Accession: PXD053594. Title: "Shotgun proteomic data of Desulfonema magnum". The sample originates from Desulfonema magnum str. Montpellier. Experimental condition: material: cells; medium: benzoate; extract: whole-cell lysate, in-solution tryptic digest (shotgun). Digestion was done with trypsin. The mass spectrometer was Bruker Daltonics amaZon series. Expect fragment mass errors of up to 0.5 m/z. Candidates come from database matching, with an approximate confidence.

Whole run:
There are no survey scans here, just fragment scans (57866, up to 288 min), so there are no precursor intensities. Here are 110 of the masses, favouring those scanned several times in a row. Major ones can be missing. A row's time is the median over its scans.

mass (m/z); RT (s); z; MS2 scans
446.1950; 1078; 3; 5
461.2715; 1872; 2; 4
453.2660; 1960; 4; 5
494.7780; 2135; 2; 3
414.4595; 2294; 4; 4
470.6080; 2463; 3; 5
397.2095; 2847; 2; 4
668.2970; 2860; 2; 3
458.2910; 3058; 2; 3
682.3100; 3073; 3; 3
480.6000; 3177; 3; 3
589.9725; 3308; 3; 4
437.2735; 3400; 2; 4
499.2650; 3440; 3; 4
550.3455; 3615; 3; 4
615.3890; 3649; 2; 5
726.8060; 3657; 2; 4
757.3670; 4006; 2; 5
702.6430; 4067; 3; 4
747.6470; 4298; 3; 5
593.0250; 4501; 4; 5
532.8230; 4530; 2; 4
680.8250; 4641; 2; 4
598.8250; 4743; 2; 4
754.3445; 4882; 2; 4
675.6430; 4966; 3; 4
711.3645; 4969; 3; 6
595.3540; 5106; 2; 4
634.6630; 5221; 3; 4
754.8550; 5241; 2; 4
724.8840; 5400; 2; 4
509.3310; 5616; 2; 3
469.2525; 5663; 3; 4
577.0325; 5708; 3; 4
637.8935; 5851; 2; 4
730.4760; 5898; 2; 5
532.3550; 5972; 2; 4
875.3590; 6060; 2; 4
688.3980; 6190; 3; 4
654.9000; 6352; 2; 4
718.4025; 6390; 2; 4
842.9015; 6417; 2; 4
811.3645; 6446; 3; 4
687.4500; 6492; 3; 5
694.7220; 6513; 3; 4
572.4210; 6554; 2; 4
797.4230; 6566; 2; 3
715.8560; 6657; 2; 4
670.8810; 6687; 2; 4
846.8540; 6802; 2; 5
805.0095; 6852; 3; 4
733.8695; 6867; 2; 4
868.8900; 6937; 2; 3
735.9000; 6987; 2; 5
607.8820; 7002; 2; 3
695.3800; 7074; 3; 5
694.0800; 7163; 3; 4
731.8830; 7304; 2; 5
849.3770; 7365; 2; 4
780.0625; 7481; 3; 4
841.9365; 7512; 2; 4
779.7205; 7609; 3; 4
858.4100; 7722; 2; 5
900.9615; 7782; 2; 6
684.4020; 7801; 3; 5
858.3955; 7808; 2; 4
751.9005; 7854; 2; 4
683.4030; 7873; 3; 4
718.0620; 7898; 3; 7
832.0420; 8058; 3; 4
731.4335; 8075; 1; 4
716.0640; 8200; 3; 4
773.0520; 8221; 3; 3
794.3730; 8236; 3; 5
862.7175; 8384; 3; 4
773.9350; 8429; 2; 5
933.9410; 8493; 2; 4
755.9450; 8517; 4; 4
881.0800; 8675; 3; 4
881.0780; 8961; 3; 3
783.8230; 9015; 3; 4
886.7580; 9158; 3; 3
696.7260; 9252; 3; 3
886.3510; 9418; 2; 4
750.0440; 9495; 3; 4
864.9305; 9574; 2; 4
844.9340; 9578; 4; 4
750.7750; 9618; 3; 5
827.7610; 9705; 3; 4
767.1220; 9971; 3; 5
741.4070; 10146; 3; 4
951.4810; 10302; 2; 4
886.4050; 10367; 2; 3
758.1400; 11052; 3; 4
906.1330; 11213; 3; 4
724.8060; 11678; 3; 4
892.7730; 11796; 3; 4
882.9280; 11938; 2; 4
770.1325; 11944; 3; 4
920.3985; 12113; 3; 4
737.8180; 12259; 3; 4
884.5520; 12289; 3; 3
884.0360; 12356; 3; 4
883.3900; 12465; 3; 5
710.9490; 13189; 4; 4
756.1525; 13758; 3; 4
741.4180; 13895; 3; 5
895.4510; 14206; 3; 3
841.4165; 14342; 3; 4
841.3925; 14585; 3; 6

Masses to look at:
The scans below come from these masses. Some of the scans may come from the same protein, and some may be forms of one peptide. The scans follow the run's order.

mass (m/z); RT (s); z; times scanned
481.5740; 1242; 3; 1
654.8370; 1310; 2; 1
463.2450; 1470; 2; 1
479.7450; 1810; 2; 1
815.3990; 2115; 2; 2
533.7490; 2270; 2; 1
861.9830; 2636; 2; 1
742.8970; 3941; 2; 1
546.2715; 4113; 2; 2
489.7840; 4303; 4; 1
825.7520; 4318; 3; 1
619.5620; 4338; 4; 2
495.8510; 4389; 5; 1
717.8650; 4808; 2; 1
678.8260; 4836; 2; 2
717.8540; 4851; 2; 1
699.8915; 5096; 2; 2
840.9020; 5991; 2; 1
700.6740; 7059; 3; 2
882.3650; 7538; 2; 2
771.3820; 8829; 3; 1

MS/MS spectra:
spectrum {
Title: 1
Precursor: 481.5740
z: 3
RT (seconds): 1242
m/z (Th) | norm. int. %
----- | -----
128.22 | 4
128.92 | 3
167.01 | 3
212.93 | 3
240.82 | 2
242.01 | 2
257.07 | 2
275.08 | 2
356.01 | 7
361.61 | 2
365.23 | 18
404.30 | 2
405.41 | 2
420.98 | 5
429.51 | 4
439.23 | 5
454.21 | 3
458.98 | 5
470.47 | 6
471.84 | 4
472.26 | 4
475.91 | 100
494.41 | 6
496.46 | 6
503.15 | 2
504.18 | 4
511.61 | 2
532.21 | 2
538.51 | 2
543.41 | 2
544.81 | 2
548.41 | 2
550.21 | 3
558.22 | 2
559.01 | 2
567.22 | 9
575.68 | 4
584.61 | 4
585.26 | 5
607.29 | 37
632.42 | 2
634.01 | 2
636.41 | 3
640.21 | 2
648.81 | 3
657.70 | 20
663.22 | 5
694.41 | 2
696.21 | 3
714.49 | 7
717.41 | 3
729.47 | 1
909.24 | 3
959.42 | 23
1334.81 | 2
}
Match: KTPEEEPEVEKK (prob. 99%)
Protein: Uncharacterized protein (dnm_047790, A0A975BND6)
Interpreted peaks:
- prec-H2O+++, 475.91
- y10++, 607.29
- y11++, 657.70
- y6++, 365.23
- b5-H2O+, 567.22
- b6+, 714.49
- y8++, 494.41
- b5+, 585.26
- y2+, 275.08
- y4+, 503.15
- y5+, 632.42
- y3+, 404.30
- y6+, 729.47

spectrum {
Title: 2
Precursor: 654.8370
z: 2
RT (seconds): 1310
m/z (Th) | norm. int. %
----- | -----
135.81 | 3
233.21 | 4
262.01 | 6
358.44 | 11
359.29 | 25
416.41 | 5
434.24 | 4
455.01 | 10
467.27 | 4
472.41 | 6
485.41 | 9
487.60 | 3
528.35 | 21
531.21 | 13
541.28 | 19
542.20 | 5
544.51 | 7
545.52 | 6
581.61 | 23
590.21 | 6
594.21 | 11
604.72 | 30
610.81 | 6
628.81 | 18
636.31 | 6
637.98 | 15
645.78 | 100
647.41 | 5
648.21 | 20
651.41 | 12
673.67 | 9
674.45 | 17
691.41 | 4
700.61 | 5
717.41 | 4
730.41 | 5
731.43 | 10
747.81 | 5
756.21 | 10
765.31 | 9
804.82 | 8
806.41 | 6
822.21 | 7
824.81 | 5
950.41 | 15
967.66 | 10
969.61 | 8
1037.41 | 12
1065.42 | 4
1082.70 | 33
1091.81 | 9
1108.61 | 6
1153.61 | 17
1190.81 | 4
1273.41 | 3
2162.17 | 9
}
Match: VKNYMEGKPSR (prob. 99%)
Protein: Succinate--CoA ligase [ADP-forming] subunit alpha (sucD2, A0A975GRA7)
Interpreted peaks:
- prec-H2O++, 645.78
- y3+, 359.29
- y9++, 541.28
- b8+, 950.41
- y8+, 967.66
- y6+, 673.67
- b6+, 765.31
- b7+, 822.21
- y5+, 544.51
- y2+, 262.01
- b5+, 636.31

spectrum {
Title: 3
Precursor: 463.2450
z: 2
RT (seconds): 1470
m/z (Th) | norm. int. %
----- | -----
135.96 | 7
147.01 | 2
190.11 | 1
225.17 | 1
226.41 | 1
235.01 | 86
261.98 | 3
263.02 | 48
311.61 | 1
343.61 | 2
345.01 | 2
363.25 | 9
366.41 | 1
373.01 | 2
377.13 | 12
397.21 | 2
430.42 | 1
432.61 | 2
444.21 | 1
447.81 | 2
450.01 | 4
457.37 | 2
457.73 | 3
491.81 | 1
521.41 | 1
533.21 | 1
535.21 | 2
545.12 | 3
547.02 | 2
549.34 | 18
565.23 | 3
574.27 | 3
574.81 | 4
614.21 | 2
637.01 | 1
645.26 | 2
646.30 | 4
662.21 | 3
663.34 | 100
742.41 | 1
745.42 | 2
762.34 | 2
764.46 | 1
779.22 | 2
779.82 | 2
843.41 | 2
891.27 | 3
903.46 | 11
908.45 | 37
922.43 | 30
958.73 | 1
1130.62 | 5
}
Match: YVNSVTDK (prob. 95%)
Protein: Uncharacterized protein (dnm_047790, A0A975BND6)
Interpreted peaks:
- y6+, 663.34
- a2+, 235.01
- b2+, 263.02
- y5+, 549.34
- b3+, 377.13
- y3+, 363.25
- b5-H2O+, 545.12
- y2+, 261.98
- y6-H2O+, 645.26
- y1+, 147.01

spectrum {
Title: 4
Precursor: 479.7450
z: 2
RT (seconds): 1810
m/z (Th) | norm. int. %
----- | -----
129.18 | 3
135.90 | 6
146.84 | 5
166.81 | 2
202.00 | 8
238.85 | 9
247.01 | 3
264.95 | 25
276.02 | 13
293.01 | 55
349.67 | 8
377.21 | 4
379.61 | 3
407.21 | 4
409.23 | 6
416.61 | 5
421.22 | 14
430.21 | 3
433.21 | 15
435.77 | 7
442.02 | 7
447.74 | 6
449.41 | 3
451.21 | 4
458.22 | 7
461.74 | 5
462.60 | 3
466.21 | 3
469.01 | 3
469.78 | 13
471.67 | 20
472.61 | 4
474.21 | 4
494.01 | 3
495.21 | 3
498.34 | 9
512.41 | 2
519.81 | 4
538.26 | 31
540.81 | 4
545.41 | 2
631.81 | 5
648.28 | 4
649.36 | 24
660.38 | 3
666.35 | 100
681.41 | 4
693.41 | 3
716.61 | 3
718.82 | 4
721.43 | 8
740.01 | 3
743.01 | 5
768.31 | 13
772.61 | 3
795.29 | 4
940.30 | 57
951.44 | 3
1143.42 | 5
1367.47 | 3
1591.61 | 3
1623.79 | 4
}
Match: YEKEVYK (prob. 90%)
Protein: histidine kinase (dnm_035510, A0A975BL15)
Interpreted peaks:
- y5+, 666.35
- b2+, 293.01
- y4+, 538.26
- a2+, 264.95
- b5+ or y5-NH3+, 649.36
- prec-NH3++, 471.67
- b3+, 421.22
- b2-NH3+ or b4++, 276.02
- y3+, 409.23
- y5-H2O+, 648.28
- b6-NH3+, 795.29

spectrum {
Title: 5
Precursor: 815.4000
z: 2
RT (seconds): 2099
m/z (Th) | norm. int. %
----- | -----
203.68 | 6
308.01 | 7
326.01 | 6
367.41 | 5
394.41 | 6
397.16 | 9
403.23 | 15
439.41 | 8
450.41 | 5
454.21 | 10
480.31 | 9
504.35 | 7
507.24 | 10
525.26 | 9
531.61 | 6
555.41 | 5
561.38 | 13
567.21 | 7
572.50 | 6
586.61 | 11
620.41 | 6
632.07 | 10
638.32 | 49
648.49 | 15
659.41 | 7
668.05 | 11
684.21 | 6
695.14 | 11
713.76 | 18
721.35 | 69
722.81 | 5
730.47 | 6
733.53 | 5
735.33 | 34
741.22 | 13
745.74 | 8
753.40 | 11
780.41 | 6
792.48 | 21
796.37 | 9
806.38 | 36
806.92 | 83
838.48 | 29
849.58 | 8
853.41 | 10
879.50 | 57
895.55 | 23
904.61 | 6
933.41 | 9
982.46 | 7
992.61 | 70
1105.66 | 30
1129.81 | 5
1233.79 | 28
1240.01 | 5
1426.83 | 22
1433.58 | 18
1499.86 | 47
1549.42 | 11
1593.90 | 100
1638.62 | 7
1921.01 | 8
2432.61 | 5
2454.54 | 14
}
Match: MGHAGAIISGSSGTAQGK (prob. 99%)
Protein: Succinate--CoA ligase [ADP-forming] subunit alpha (sucD2, A0A975GRA7)
Interpreted peaks:
- y11+, 992.61
- y16++, 721.35
- y10+, 879.50
- b7+, 638.32
- prec-H2O++, 806.38
- y8+, 735.33
- y12+, 1105.66
- b9+, 838.48
- y14+, 1233.79
- b10+, 895.55
- b16+, 1426.83
- y9+, 792.48
- y4+, 403.23
- y7+, 648.49
- y6+, 561.38
- y17-H2O++, 741.22
- b5+, 454.21
- b6-H2O+, 507.24
- b6+, 525.26
- b4+, 397.16
- b10-H2O++, 439.41
- y5+, 504.35
- b11+, 982.46
- b7-H2O+, 620.41
- b8-H2O+, 733.53

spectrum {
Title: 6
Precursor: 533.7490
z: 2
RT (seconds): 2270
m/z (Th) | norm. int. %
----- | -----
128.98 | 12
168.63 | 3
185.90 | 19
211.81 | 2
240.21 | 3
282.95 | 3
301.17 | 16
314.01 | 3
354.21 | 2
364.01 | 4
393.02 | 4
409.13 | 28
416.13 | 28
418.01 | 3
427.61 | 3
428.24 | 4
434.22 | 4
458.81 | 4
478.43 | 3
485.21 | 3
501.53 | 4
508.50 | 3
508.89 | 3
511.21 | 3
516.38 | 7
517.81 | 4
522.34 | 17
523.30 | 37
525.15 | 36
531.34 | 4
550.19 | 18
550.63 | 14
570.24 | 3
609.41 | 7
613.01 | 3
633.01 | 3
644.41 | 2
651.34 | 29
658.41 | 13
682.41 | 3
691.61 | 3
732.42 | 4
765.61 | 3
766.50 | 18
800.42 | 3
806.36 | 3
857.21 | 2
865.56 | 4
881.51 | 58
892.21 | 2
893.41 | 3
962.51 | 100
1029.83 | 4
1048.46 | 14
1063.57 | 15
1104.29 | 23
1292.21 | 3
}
Match: GKDDELFSR (prob. 99%)
Protein: Indolepyruvate oxidoreductase subunit IorA (iorA2, A0A975BQ53)
Interpreted peaks:
- y7+, 881.51
- prec-H2O++, 525.15
- y5+, 651.34
- b4+, 416.13
- y3+, 409.13
- b2+, 185.90
- y6+, 766.50
- y4+, 522.34
- b3+, 301.17
- b6+, 658.41

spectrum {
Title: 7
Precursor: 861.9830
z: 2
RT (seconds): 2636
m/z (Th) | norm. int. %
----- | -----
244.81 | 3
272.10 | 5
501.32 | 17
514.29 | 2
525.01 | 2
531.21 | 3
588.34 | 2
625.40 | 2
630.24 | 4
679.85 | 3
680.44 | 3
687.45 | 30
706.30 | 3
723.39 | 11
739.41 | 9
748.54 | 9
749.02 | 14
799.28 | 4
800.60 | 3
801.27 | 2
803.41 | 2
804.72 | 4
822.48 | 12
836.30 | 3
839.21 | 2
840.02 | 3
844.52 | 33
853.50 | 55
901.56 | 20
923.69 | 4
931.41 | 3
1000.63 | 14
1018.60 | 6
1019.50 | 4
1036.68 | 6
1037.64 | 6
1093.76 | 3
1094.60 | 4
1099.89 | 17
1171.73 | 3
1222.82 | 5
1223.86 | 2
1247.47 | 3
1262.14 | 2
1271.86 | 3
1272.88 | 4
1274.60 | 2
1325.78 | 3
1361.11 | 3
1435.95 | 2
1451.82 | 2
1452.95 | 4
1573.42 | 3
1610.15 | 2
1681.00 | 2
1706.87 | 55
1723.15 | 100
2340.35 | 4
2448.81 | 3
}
Match: INHSTAVVTLGETKPR (prob. 99%)
Protein: Indolepyruvate oxidoreductase subunit IorA (iorA2, A0A975BQ53)
Interpreted peaks:
- y6+, 687.45
- y8+, 901.56
- y10+, 1099.89
- y4+, 501.32
- y9+, 1000.63
- b8+, 822.48
- b7+, 723.39
- y14++, 748.54
- y14-H2O++, 739.41
- b10+, 1036.68
- b10-H2O+, 1018.60
- y2+, 272.10
- b12+, 1222.82
- b9+, 923.69
- b11+, 1093.76
- y13++, 679.85
- y12+, 1271.86
- y7+, 800.60
- b7-NH3+, 706.30
- b14+, 1451.82
- b12+ M+1, 1223.86

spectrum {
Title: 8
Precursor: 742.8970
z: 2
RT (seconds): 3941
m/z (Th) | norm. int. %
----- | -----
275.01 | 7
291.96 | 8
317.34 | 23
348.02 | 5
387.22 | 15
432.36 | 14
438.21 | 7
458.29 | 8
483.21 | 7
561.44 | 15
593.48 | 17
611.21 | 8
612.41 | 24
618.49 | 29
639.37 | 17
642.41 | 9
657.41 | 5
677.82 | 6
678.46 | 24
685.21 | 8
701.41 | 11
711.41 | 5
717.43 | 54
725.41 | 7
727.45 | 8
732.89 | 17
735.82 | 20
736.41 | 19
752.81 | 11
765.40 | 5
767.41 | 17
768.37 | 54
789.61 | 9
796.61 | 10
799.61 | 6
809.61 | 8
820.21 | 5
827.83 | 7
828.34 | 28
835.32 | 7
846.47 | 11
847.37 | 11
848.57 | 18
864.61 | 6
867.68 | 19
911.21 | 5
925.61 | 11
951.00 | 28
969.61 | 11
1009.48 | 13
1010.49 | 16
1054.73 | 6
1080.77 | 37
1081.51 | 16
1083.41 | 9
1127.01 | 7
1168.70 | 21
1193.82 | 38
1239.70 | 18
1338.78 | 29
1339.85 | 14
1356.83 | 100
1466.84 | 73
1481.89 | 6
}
Match: KYIAYEVGEDAVK (prob. 99%)
Protein: Uncharacterized protein (dnm_085790, A0A975BWI1)
Interpreted peaks:
- y12+, 1356.83
- b6+, 768.37
- y7+, 717.43
- y11+, 1193.82
- y10+, 1080.77
- y6+, 618.49
- b12+, 1338.78
- y3+, 317.34
- b10+, 1168.70
- b7+, 867.68
- b11+, 1239.70
- b5+, 639.37
- b3-H2O+, 387.22
- y5+, 561.44
- b12+ M+1, 1339.85
- y4+, 432.36
- y9+, 1009.48
- y8+, 846.47
- b4-H2O+, 458.29

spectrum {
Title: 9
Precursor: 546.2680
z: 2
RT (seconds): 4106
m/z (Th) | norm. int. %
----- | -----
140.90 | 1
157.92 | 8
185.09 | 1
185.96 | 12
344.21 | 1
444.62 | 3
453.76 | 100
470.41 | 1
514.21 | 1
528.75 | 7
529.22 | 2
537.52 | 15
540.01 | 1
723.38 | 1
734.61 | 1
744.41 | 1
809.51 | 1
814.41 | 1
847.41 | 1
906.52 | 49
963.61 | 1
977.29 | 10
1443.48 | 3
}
Match: NAPSPFEAMK (prob. 90%)
Protein: Uncharacterized protein (dnm_047790, A0A975BND6)
Interpreted peaks:
- y8++, 453.76
- y8+, 906.52
- prec-H2O++, 537.52
- b2+, 185.96
- y9+, 977.29
- a2+, 157.92
- y8-H2O++, 444.62
- b8+, 814.41

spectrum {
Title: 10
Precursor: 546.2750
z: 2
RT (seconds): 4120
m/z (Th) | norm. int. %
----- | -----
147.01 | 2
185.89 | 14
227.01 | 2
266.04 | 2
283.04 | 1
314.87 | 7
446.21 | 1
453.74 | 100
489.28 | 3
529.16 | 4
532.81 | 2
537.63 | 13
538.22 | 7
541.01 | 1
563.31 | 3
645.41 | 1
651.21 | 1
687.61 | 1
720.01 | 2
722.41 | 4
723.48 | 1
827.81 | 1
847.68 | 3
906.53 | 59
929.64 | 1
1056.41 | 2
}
Same precursor as scan 9 and at about the same time. The peaks in common include scan 9's b2+, y8+ and y8++.
Match: NAPSPFEAMK (prob. 99%)
Protein: Uncharacterized protein (dnm_047790, A0A975BND6)
Interpreted peaks:
- y8++, 453.74
- y8+, 906.53
- b2+, 185.89
- y6+, 722.41
- y9++, 489.28
- b3-NH3+, 266.04
- y1+, 147.01
- y6+ M+1, 723.48

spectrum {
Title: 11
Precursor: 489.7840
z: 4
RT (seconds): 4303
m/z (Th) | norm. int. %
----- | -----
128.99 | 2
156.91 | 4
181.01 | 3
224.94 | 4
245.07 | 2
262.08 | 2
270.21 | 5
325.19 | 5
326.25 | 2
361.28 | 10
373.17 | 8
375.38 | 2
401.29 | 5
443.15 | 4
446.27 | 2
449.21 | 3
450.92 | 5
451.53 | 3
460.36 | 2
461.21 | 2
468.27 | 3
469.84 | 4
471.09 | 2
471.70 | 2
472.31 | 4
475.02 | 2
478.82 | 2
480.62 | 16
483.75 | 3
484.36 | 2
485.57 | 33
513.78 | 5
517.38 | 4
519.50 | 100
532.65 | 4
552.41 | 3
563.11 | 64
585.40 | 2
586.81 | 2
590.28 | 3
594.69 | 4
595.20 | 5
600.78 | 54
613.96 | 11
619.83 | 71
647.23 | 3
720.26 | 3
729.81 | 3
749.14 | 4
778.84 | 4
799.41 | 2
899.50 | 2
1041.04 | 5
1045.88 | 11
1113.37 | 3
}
Match: VGIMPGPTHKPGGPIGVVSR (prob. 95%)
Protein: Succinate--CoA ligase [ADP-forming] subunit alpha (sucD2, A0A975GRA7)
Interpreted peaks:
- y16+++, 519.50
- y19+++, 619.83
- y17+++, 563.11
- y18+++, 600.78
- prec-H2O++++, 485.57
- b15+++, 480.62
- y19-H2O+++, 613.96
- y3+, 361.28
- b4+, 401.29
- b3+, 270.21
- b16++, 749.14
- y10++, 469.84
- y5+, 517.38
- b12++, 586.81
- y4+, 460.36

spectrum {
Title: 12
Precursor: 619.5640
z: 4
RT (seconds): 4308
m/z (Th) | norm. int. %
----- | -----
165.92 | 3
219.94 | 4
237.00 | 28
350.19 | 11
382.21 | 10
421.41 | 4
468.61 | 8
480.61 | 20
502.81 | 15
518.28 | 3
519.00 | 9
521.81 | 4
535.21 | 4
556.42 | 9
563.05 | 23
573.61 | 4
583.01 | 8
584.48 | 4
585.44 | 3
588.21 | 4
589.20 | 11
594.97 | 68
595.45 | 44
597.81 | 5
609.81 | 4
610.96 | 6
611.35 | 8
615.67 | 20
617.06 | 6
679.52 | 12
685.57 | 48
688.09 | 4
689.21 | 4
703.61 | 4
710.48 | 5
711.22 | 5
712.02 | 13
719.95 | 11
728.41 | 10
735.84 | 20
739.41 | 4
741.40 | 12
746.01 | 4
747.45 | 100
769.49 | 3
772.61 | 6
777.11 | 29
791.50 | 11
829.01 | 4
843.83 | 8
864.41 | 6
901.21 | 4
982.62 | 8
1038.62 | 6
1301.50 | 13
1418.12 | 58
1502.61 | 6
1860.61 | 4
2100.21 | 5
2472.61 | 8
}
Match: VHIAPC[Carbamidomethyl]IMDHC[Carbamidomethyl]HYKEPIINK (prob. 99%)
Protein: CGGC domain-containing protein (dnm_011430, A0A975GLT2)
Interpreted peaks:
- y18+++, 747.45
- y16+++, 685.57
- b19+++ or y12++, 777.11
- b2+, 237.00
- y11+++, 480.61
- y8++, 502.81
- y10+, 1301.50
- y18-H2O+++ or y18-NH3+++, 741.40
- y11++, 719.95
- b7+, 791.50
- b3+, 350.19
- b9++ or y12+++, 519.00
- y13-H2O+++, 556.42
- y5+, 584.48
- b5+, 518.28

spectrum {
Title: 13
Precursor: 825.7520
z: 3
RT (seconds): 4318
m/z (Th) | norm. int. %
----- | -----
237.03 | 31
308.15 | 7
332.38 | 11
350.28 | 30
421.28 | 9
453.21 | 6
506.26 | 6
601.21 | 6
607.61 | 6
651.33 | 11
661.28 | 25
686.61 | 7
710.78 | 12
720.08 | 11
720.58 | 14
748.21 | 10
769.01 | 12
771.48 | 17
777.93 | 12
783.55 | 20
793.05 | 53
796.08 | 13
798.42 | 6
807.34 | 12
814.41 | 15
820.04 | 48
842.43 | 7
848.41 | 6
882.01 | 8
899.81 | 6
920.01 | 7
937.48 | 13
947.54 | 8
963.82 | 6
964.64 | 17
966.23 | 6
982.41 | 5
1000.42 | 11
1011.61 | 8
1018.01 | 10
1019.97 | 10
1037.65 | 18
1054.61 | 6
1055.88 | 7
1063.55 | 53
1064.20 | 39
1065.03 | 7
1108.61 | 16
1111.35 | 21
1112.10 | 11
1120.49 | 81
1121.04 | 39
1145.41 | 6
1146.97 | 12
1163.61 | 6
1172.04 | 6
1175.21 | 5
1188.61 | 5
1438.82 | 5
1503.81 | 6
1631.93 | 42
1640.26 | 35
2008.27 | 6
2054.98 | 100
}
Same neutral mass as scan 12, in a different charge state and at about the same time. The peaks in common include that scan's b2+, b3+ and y11++.
Match: VHIAPC[Carbamidomethyl]IMDHC[Carbamidomethyl]HYKEPIINK (prob. 90%)
Protein: CGGC domain-containing protein (dnm_011430, A0A975GLT2)
Interpreted peaks:
- y16+, 2054.98
- y18++, 1120.49
- y19+++, 793.05
- y17++, 1063.55
- prec-H2O+++, 820.04
- b2+, 237.03
- b3+, 350.28
- y18-H2O++, 1111.35
- b9+, 1037.65
- b15-H2O++, 937.48
- y11++, 720.08
- b3-H2O+, 332.38
- y10++, 651.33
- b4+, 421.28
- b14++, 882.01
- y17-H2O++, 1054.61
- y14++, 899.81
- y19++, 1188.61
- y11+, 1438.82

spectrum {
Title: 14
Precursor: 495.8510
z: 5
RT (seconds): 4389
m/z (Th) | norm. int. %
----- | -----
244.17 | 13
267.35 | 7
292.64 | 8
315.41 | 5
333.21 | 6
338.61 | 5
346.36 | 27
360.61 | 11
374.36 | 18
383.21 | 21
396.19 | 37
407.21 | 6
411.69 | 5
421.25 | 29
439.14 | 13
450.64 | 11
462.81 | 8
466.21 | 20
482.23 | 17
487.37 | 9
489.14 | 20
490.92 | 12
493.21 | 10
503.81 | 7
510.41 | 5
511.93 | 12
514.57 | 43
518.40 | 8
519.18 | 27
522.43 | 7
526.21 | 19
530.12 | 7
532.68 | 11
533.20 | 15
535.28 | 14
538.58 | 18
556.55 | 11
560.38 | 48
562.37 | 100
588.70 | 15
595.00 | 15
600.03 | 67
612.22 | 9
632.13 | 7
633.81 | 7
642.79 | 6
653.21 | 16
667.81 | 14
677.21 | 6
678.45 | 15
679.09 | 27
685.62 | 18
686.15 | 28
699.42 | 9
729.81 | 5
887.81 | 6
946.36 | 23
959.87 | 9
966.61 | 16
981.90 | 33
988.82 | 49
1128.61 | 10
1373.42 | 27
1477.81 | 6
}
Match: VHIAPC[Carbamidomethyl]IMDHC[Carbamidomethyl]HYKEPIINK (prob. 99%)
Protein: CGGC domain-containing protein (dnm_011430, A0A975GLT2)
Interpreted peaks:
- y13+++, 562.37
- y14+++, 600.03
- b7++, 396.19
- b4+, 421.25
- b15++, 946.36
- y3+, 374.36
- b6+, 678.45
- b11++, 667.81
- y2-NH3+ or y4++, 244.17
- y4+, 487.37
- b5+, 518.40
- y5++, 292.64
- b3-NH3+, 333.21

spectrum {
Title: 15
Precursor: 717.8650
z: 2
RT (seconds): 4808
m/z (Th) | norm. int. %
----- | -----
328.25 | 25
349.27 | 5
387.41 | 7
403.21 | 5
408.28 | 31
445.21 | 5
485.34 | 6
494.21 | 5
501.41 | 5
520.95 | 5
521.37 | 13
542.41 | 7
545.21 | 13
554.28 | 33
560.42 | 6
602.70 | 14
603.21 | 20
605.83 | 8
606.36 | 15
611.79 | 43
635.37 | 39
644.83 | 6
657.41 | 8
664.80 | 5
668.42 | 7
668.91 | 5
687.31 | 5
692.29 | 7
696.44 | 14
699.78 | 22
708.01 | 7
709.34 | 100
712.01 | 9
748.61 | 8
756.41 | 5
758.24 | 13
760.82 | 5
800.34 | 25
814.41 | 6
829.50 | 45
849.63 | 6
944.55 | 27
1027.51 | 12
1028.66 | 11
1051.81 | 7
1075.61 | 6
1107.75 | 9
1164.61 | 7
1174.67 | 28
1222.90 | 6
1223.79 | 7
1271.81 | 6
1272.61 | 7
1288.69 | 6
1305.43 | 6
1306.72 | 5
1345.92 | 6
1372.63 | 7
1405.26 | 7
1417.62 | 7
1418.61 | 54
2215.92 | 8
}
Match: VLDYDGHNIFNK (prob. 99%)
Protein: Uncharacterized protein (dnm_085790, A0A975BWI1)
Interpreted peaks:
- prec-H2O++, 709.34
- y7+, 829.50
- y10++, 611.79
- y5+, 635.37
- y9++, 554.28
- y3+, 408.28
- b10+, 1174.67
- y8+, 944.55
- b3+, 328.25
- b7+, 800.34
- b5+, 606.36
- y4+, 521.37
- b9+, 1027.51
- y9+, 1107.75
- y11++, 668.42
- b11++, 644.83
- b11+, 1288.69

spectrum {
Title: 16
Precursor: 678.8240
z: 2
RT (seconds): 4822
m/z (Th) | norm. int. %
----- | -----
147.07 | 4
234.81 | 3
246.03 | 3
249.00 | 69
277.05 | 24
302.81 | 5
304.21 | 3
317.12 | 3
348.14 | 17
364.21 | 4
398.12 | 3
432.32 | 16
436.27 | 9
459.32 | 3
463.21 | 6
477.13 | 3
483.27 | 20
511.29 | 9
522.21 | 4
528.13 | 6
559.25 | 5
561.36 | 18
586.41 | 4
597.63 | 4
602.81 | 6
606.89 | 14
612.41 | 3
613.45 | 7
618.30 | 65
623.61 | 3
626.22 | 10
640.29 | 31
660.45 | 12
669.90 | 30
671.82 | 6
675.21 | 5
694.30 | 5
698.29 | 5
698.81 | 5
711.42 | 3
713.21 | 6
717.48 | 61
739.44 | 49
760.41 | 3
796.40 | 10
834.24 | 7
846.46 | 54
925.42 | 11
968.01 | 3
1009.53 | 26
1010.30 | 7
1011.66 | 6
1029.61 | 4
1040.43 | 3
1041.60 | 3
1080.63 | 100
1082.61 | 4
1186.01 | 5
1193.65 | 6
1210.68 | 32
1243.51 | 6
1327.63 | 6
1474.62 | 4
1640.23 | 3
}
Relative to scan 8, the neutral mass is about 128.15 Da lighter. Recurring here: scan 8's y4+, y5+, y6+, y7+, y8+, y9+, y10+ and y11+. Moved by the same mass: that scan's b5+ to 511.29 (b4+ here), b6+ to 640.29 (b5+ here), b7+ to 739.44 (b6+ here), b10+ to 1040.43 (b9+ here), b12+ to 1210.68 (b11+ here).
Match: YIAYEVGEDAVK (prob. 99%)
Protein: Uncharacterized protein (dnm_085790, A0A975BWI1)
Interpreted peaks:
- y10+, 1080.63
- a2+, 249.00
- y6+, 618.30
- y7+, 717.48
- y8+, 846.46
- b6+, 739.44
- b11+, 1210.68
- b5+, 640.29
- prec-H2O++, 669.90
- y9+, 1009.53
- b2+, 277.05
- a4+, 483.27
- y5+, 561.36
- b3+, 348.14
- y4+, 432.32
- b8+, 925.42
- b7+, 796.40
- b4+, 511.29
- y11+, 1193.65
- y1+, 147.07
- a6+, 711.42
- y3+, 317.12
- a5+, 612.41
- b9+, 1040.43

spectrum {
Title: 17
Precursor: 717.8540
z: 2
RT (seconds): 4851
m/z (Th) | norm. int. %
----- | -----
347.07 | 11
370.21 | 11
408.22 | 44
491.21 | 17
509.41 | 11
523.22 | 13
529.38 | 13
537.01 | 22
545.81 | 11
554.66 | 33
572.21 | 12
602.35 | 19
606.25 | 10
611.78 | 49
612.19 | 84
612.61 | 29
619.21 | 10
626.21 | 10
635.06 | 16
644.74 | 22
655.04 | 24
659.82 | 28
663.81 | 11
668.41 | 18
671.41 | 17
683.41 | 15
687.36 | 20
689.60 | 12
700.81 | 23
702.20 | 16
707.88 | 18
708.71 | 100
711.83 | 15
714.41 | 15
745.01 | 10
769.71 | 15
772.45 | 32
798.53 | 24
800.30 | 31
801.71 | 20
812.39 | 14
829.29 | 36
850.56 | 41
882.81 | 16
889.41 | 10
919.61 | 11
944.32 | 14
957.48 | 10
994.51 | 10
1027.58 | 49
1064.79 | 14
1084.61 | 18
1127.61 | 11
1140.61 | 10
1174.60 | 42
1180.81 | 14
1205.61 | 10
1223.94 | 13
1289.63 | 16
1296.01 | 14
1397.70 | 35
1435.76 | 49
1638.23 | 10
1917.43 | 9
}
Same precursor as scan 15. Recurring here: that scan's b9+, b10+, y3+, y7+, y8+, y9++, y10++ and y11++.
Match: VLDYDGHNIFNK (prob. 99%)
Protein: Uncharacterized protein (dnm_085790, A0A975BWI1)
Interpreted peaks:
- prec-H2O++, 708.71
- y10++, 612.19
- b9+, 1027.58
- y3+, 408.22
- b10+, 1174.60
- y7+, 829.29
- y9++, 554.66
- y6+, 772.45
- b7+, 800.30
- y11++, 668.41
- b4+, 491.21
- y8+, 944.32
- y7-NH3+, 812.39
- b5+, 606.25
- y10-NH3+, 1205.61

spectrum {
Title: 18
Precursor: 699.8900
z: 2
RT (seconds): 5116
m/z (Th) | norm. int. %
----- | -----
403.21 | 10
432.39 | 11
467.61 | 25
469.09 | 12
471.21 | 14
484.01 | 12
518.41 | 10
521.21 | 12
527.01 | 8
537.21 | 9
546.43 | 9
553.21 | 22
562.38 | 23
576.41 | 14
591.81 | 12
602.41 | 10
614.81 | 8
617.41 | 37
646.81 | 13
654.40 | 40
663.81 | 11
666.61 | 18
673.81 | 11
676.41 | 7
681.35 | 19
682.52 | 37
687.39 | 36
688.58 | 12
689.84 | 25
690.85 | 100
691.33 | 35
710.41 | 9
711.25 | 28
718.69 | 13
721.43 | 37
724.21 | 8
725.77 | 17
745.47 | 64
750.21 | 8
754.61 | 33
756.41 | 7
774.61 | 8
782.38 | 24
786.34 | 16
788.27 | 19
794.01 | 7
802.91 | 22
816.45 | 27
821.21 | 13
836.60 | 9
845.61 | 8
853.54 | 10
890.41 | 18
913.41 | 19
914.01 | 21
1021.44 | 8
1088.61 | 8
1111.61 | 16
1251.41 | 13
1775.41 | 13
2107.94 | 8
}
Match: VALEVAAGAANSGLR (prob. 99%)
Protein: Indolepyruvate oxidoreductase subunit IorA (iorA2, A0A975BQ53)
Interpreted peaks:
- prec-H2O++, 690.85
- y8+, 745.47
- b7+, 654.40
- y6+, 617.41
- b8+, 711.25
- y9+, 816.45
- b9+, 782.38
- b13+, 1111.61
- y4+, 432.39
- b10+, 853.54
- y5+, 546.43
- y13++, 614.81

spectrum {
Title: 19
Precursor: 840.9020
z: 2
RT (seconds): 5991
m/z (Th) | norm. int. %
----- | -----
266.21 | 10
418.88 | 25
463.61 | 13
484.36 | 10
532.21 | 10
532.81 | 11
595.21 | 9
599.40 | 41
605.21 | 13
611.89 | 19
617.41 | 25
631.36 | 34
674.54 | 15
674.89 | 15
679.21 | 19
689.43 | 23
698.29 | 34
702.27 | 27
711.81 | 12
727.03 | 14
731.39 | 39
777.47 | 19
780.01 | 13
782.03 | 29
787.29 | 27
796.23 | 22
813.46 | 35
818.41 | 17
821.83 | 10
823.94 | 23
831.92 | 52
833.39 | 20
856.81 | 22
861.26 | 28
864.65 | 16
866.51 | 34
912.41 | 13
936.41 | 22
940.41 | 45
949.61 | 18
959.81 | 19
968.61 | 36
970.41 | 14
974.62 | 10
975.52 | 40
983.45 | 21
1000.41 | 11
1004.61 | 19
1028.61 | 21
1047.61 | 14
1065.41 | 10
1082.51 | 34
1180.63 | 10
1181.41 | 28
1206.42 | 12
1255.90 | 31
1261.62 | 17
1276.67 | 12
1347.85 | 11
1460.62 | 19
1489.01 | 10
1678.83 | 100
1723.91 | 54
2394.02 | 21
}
Match: GYIDEEIYVDSLHK (prob. 95%)
Protein: Cytidylate kinase-like family protein (dnm_095300, A0A975BYP2)
Interpreted peaks:
- prec-H2O++, 831.92
- y5+, 599.40
- b9+, 1082.51
- y6+, 698.29
- y7+, 861.26
- b6-H2O+, 689.43
- b8+, 983.45
- y12+, 1460.62
- a6+, 679.21
- y11++, 674.54
- y11+, 1347.85
- y8+, 974.62
- y4+, 484.36
- y2-H2O+, 266.21

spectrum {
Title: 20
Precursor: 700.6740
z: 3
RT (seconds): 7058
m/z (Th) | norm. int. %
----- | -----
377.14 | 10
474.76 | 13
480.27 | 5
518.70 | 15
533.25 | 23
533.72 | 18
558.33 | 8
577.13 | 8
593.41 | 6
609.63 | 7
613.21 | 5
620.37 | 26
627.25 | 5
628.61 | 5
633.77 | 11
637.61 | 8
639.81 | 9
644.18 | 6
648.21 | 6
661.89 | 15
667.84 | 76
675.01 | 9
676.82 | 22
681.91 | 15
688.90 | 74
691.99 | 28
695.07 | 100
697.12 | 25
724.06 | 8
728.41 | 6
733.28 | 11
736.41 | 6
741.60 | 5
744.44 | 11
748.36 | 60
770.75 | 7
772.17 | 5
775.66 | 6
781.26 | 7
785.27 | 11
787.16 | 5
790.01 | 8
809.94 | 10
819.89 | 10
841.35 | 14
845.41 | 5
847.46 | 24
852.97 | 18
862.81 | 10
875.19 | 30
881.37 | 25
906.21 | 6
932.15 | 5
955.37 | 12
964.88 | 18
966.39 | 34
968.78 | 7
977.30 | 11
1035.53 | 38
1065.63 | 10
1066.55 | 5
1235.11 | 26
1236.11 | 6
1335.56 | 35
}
Match: TAFENAFNAVSTVQDQTEK (prob. 99%)
Protein: Phasin domain-containing protein (dnm_047670, A0A975BPJ9)
Interpreted peaks:
- prec-H2O+++, 695.07
- b13-H2O++, 667.84
- y6+, 748.36
- y9+, 1035.53
- b9+, 966.39
- y5+, 620.37
- y7+, 847.46
- b10++, 533.25
- b13++, 676.82
- y17++, 964.88
- y9++, 518.70
- y8++ or b9-H2O++, 474.76
- b16++, 862.81
- b10+, 1065.63
- y3+, 377.14
- b11++, 577.13
- b7+, 781.26
- b12++, 627.25
- b10+ M+1, 1066.55

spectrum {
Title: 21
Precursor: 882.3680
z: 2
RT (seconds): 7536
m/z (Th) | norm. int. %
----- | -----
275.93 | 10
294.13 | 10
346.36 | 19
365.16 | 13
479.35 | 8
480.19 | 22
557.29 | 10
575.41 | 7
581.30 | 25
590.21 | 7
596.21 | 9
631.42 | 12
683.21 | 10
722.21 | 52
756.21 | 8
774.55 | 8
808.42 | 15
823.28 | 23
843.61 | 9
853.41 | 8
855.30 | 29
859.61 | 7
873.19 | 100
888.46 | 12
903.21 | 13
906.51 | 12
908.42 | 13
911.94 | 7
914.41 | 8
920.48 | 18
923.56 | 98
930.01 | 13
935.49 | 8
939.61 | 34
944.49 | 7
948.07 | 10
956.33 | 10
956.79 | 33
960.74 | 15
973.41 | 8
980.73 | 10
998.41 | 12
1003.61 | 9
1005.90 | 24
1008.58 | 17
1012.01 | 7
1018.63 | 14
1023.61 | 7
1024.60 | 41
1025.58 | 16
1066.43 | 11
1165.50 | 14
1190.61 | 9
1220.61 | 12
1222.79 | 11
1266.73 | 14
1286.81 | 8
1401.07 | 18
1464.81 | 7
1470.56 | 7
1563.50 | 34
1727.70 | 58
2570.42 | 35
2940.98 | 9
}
Match: EAYDNFTDQVTDAFK (prob. 99%)
Protein: Uncharacterized protein (dnm_047790, A0A975BND6)
Interpreted peaks:
- prec-H2O++, 873.19
- y8+, 923.56
- b6-H2O+, 722.21
- y9+, 1024.60
- y13+, 1563.50
- y5+, 581.30
- b7-H2O+, 823.28
- y4+, 480.19
- b3-H2O+, 346.36
- y9+ M+1, 1025.58
- y7+, 808.42
- b11-H2O+, 1266.73
- b10-H2O+, 1165.50
- y3+, 365.16
- y8-NH3+, 906.51
- b9-H2O+, 1066.43
- y2+, 294.13
- b8+, 956.33
- b4+, 479.35
- b13+, 1470.56
- b5-H2O+, 575.41

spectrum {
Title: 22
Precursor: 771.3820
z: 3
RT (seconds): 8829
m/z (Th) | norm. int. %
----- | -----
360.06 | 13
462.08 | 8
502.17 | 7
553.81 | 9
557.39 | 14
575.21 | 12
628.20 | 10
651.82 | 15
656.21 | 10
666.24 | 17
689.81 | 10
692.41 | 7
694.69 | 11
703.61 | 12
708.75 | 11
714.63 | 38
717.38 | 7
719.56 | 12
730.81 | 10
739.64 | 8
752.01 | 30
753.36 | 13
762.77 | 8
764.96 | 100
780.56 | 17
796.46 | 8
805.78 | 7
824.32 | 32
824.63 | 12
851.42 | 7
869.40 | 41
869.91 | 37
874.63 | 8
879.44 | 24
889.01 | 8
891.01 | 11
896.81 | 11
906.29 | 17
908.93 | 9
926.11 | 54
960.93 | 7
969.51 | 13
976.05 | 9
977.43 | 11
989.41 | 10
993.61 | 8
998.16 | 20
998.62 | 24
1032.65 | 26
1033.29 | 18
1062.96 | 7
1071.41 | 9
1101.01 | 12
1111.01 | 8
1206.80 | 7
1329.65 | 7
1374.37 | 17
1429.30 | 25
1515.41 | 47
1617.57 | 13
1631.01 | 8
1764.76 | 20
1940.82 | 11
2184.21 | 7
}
Match: LGFGSIFTDHMLNVDYEPEK (prob. 99%)
Protein: Branched-chain-amino-acid aminotransferase (ilvE, A0A975BVX6)
Interpreted peaks:
- y15++, 926.11
- y14++, 869.40
- y18+++, 714.63
- b15++, 824.32
- y7+, 879.44
- y17++, 998.16
- b16++, 906.29
- y6+, 780.56
- b6-H2O+, 557.39
- y16++, 969.51
- b6+, 575.21
- y9++, 553.81
- y18++, 1071.41
- b5+, 462.08
- y8+, 993.61
- b11+, 1206.80
- b13++, 717.38
- y4+, 502.17

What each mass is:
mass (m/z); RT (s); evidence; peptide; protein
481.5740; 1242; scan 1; KTPEEEPEVEKK; Uncharacterized protein (A0A975BND6)
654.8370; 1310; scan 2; VKNYMEGKPSR; sucD2
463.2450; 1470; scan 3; YVNSVTDK; Uncharacterized protein (A0A975BND6)
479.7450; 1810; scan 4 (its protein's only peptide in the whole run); YEKEVYK; histidine kinase (A0A975BL15) (rests on one peptide)
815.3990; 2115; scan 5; MGHAGAIISGSSGTAQGK; sucD2
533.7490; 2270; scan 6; GKDDELFSR; iorA2
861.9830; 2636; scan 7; INHSTAVVTLGETKPR; iorA2
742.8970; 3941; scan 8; KYIAYEVGEDAVK; Uncharacterized protein (A0A975BWI1)
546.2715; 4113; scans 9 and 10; NAPSPFEAMK; Uncharacterized protein (A0A975BND6)
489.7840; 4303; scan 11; VGIMPGPTHKPGGPIGVVSR; sucD2
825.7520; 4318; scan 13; VHIAPC[Carbamidomethyl]IMDHC[Carbamidomethyl]HYKEPIINK; CGGC domain-containing protein (A0A975GLT2)
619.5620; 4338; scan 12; VHIAPC[Carbamidomethyl]IMDHC[Carbamidomethyl]HYKEPIINK; CGGC domain-containing protein (A0A975GLT2)
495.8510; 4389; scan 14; VHIAPC[Carbamidomethyl]IMDHC[Carbamidomethyl]HYKEPIINK; CGGC domain-containing protein (A0A975GLT2)
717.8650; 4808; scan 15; VLDYDGHNIFNK; Uncharacterized protein (A0A975BWI1)
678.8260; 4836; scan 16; YIAYEVGEDAVK; Uncharacterized protein (A0A975BWI1)
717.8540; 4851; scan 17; VLDYDGHNIFNK; Uncharacterized protein (A0A975BWI1)
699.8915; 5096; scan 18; VALEVAAGAANSGLR; iorA2
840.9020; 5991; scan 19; GYIDEEIYVDSLHK; Cytidylate kinase-like family protein (A0A975BYP2)
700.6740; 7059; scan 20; TAFENAFNAVSTVQDQTEK; Phasin domain-containing protein (A0A975BPJ9)
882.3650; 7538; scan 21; EAYDNFTDQVTDAFK; Uncharacterized protein (A0A975BND6)
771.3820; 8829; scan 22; LGFGSIFTDHMLNVDYEPEK; ilvE

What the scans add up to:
- Scans 1, 3, 9, 10 and 21: 4 peptides of Uncharacterized protein (dnm_047790, A0A975BND6). These scans cover residues 24-33, 52-59, 84-98 and 204-215 of its 217 residues.
- Scans 2, 5 and 11: 3 peptides of Succinate--CoA ligase [ADP-forming] subunit alpha (sucD2, A0A975GRA7). These scans cover residues 108-118, 135-154 and 246-263 of its 290 residues.
- Scans 6, 7 and 18: 3 peptides of Indolepyruvate oxidoreductase subunit IorA (iorA2, A0A975BQ53). These scans cover residues 67-81, 175-190 and 322-330 of its 617 residues.
- Scans 8, 15, 16 and 17: 3 peptides of Uncharacterized protein (dnm_085790, A0A975BWI1). These scans cover residues 38-50 and 72-83 of its 97 residues.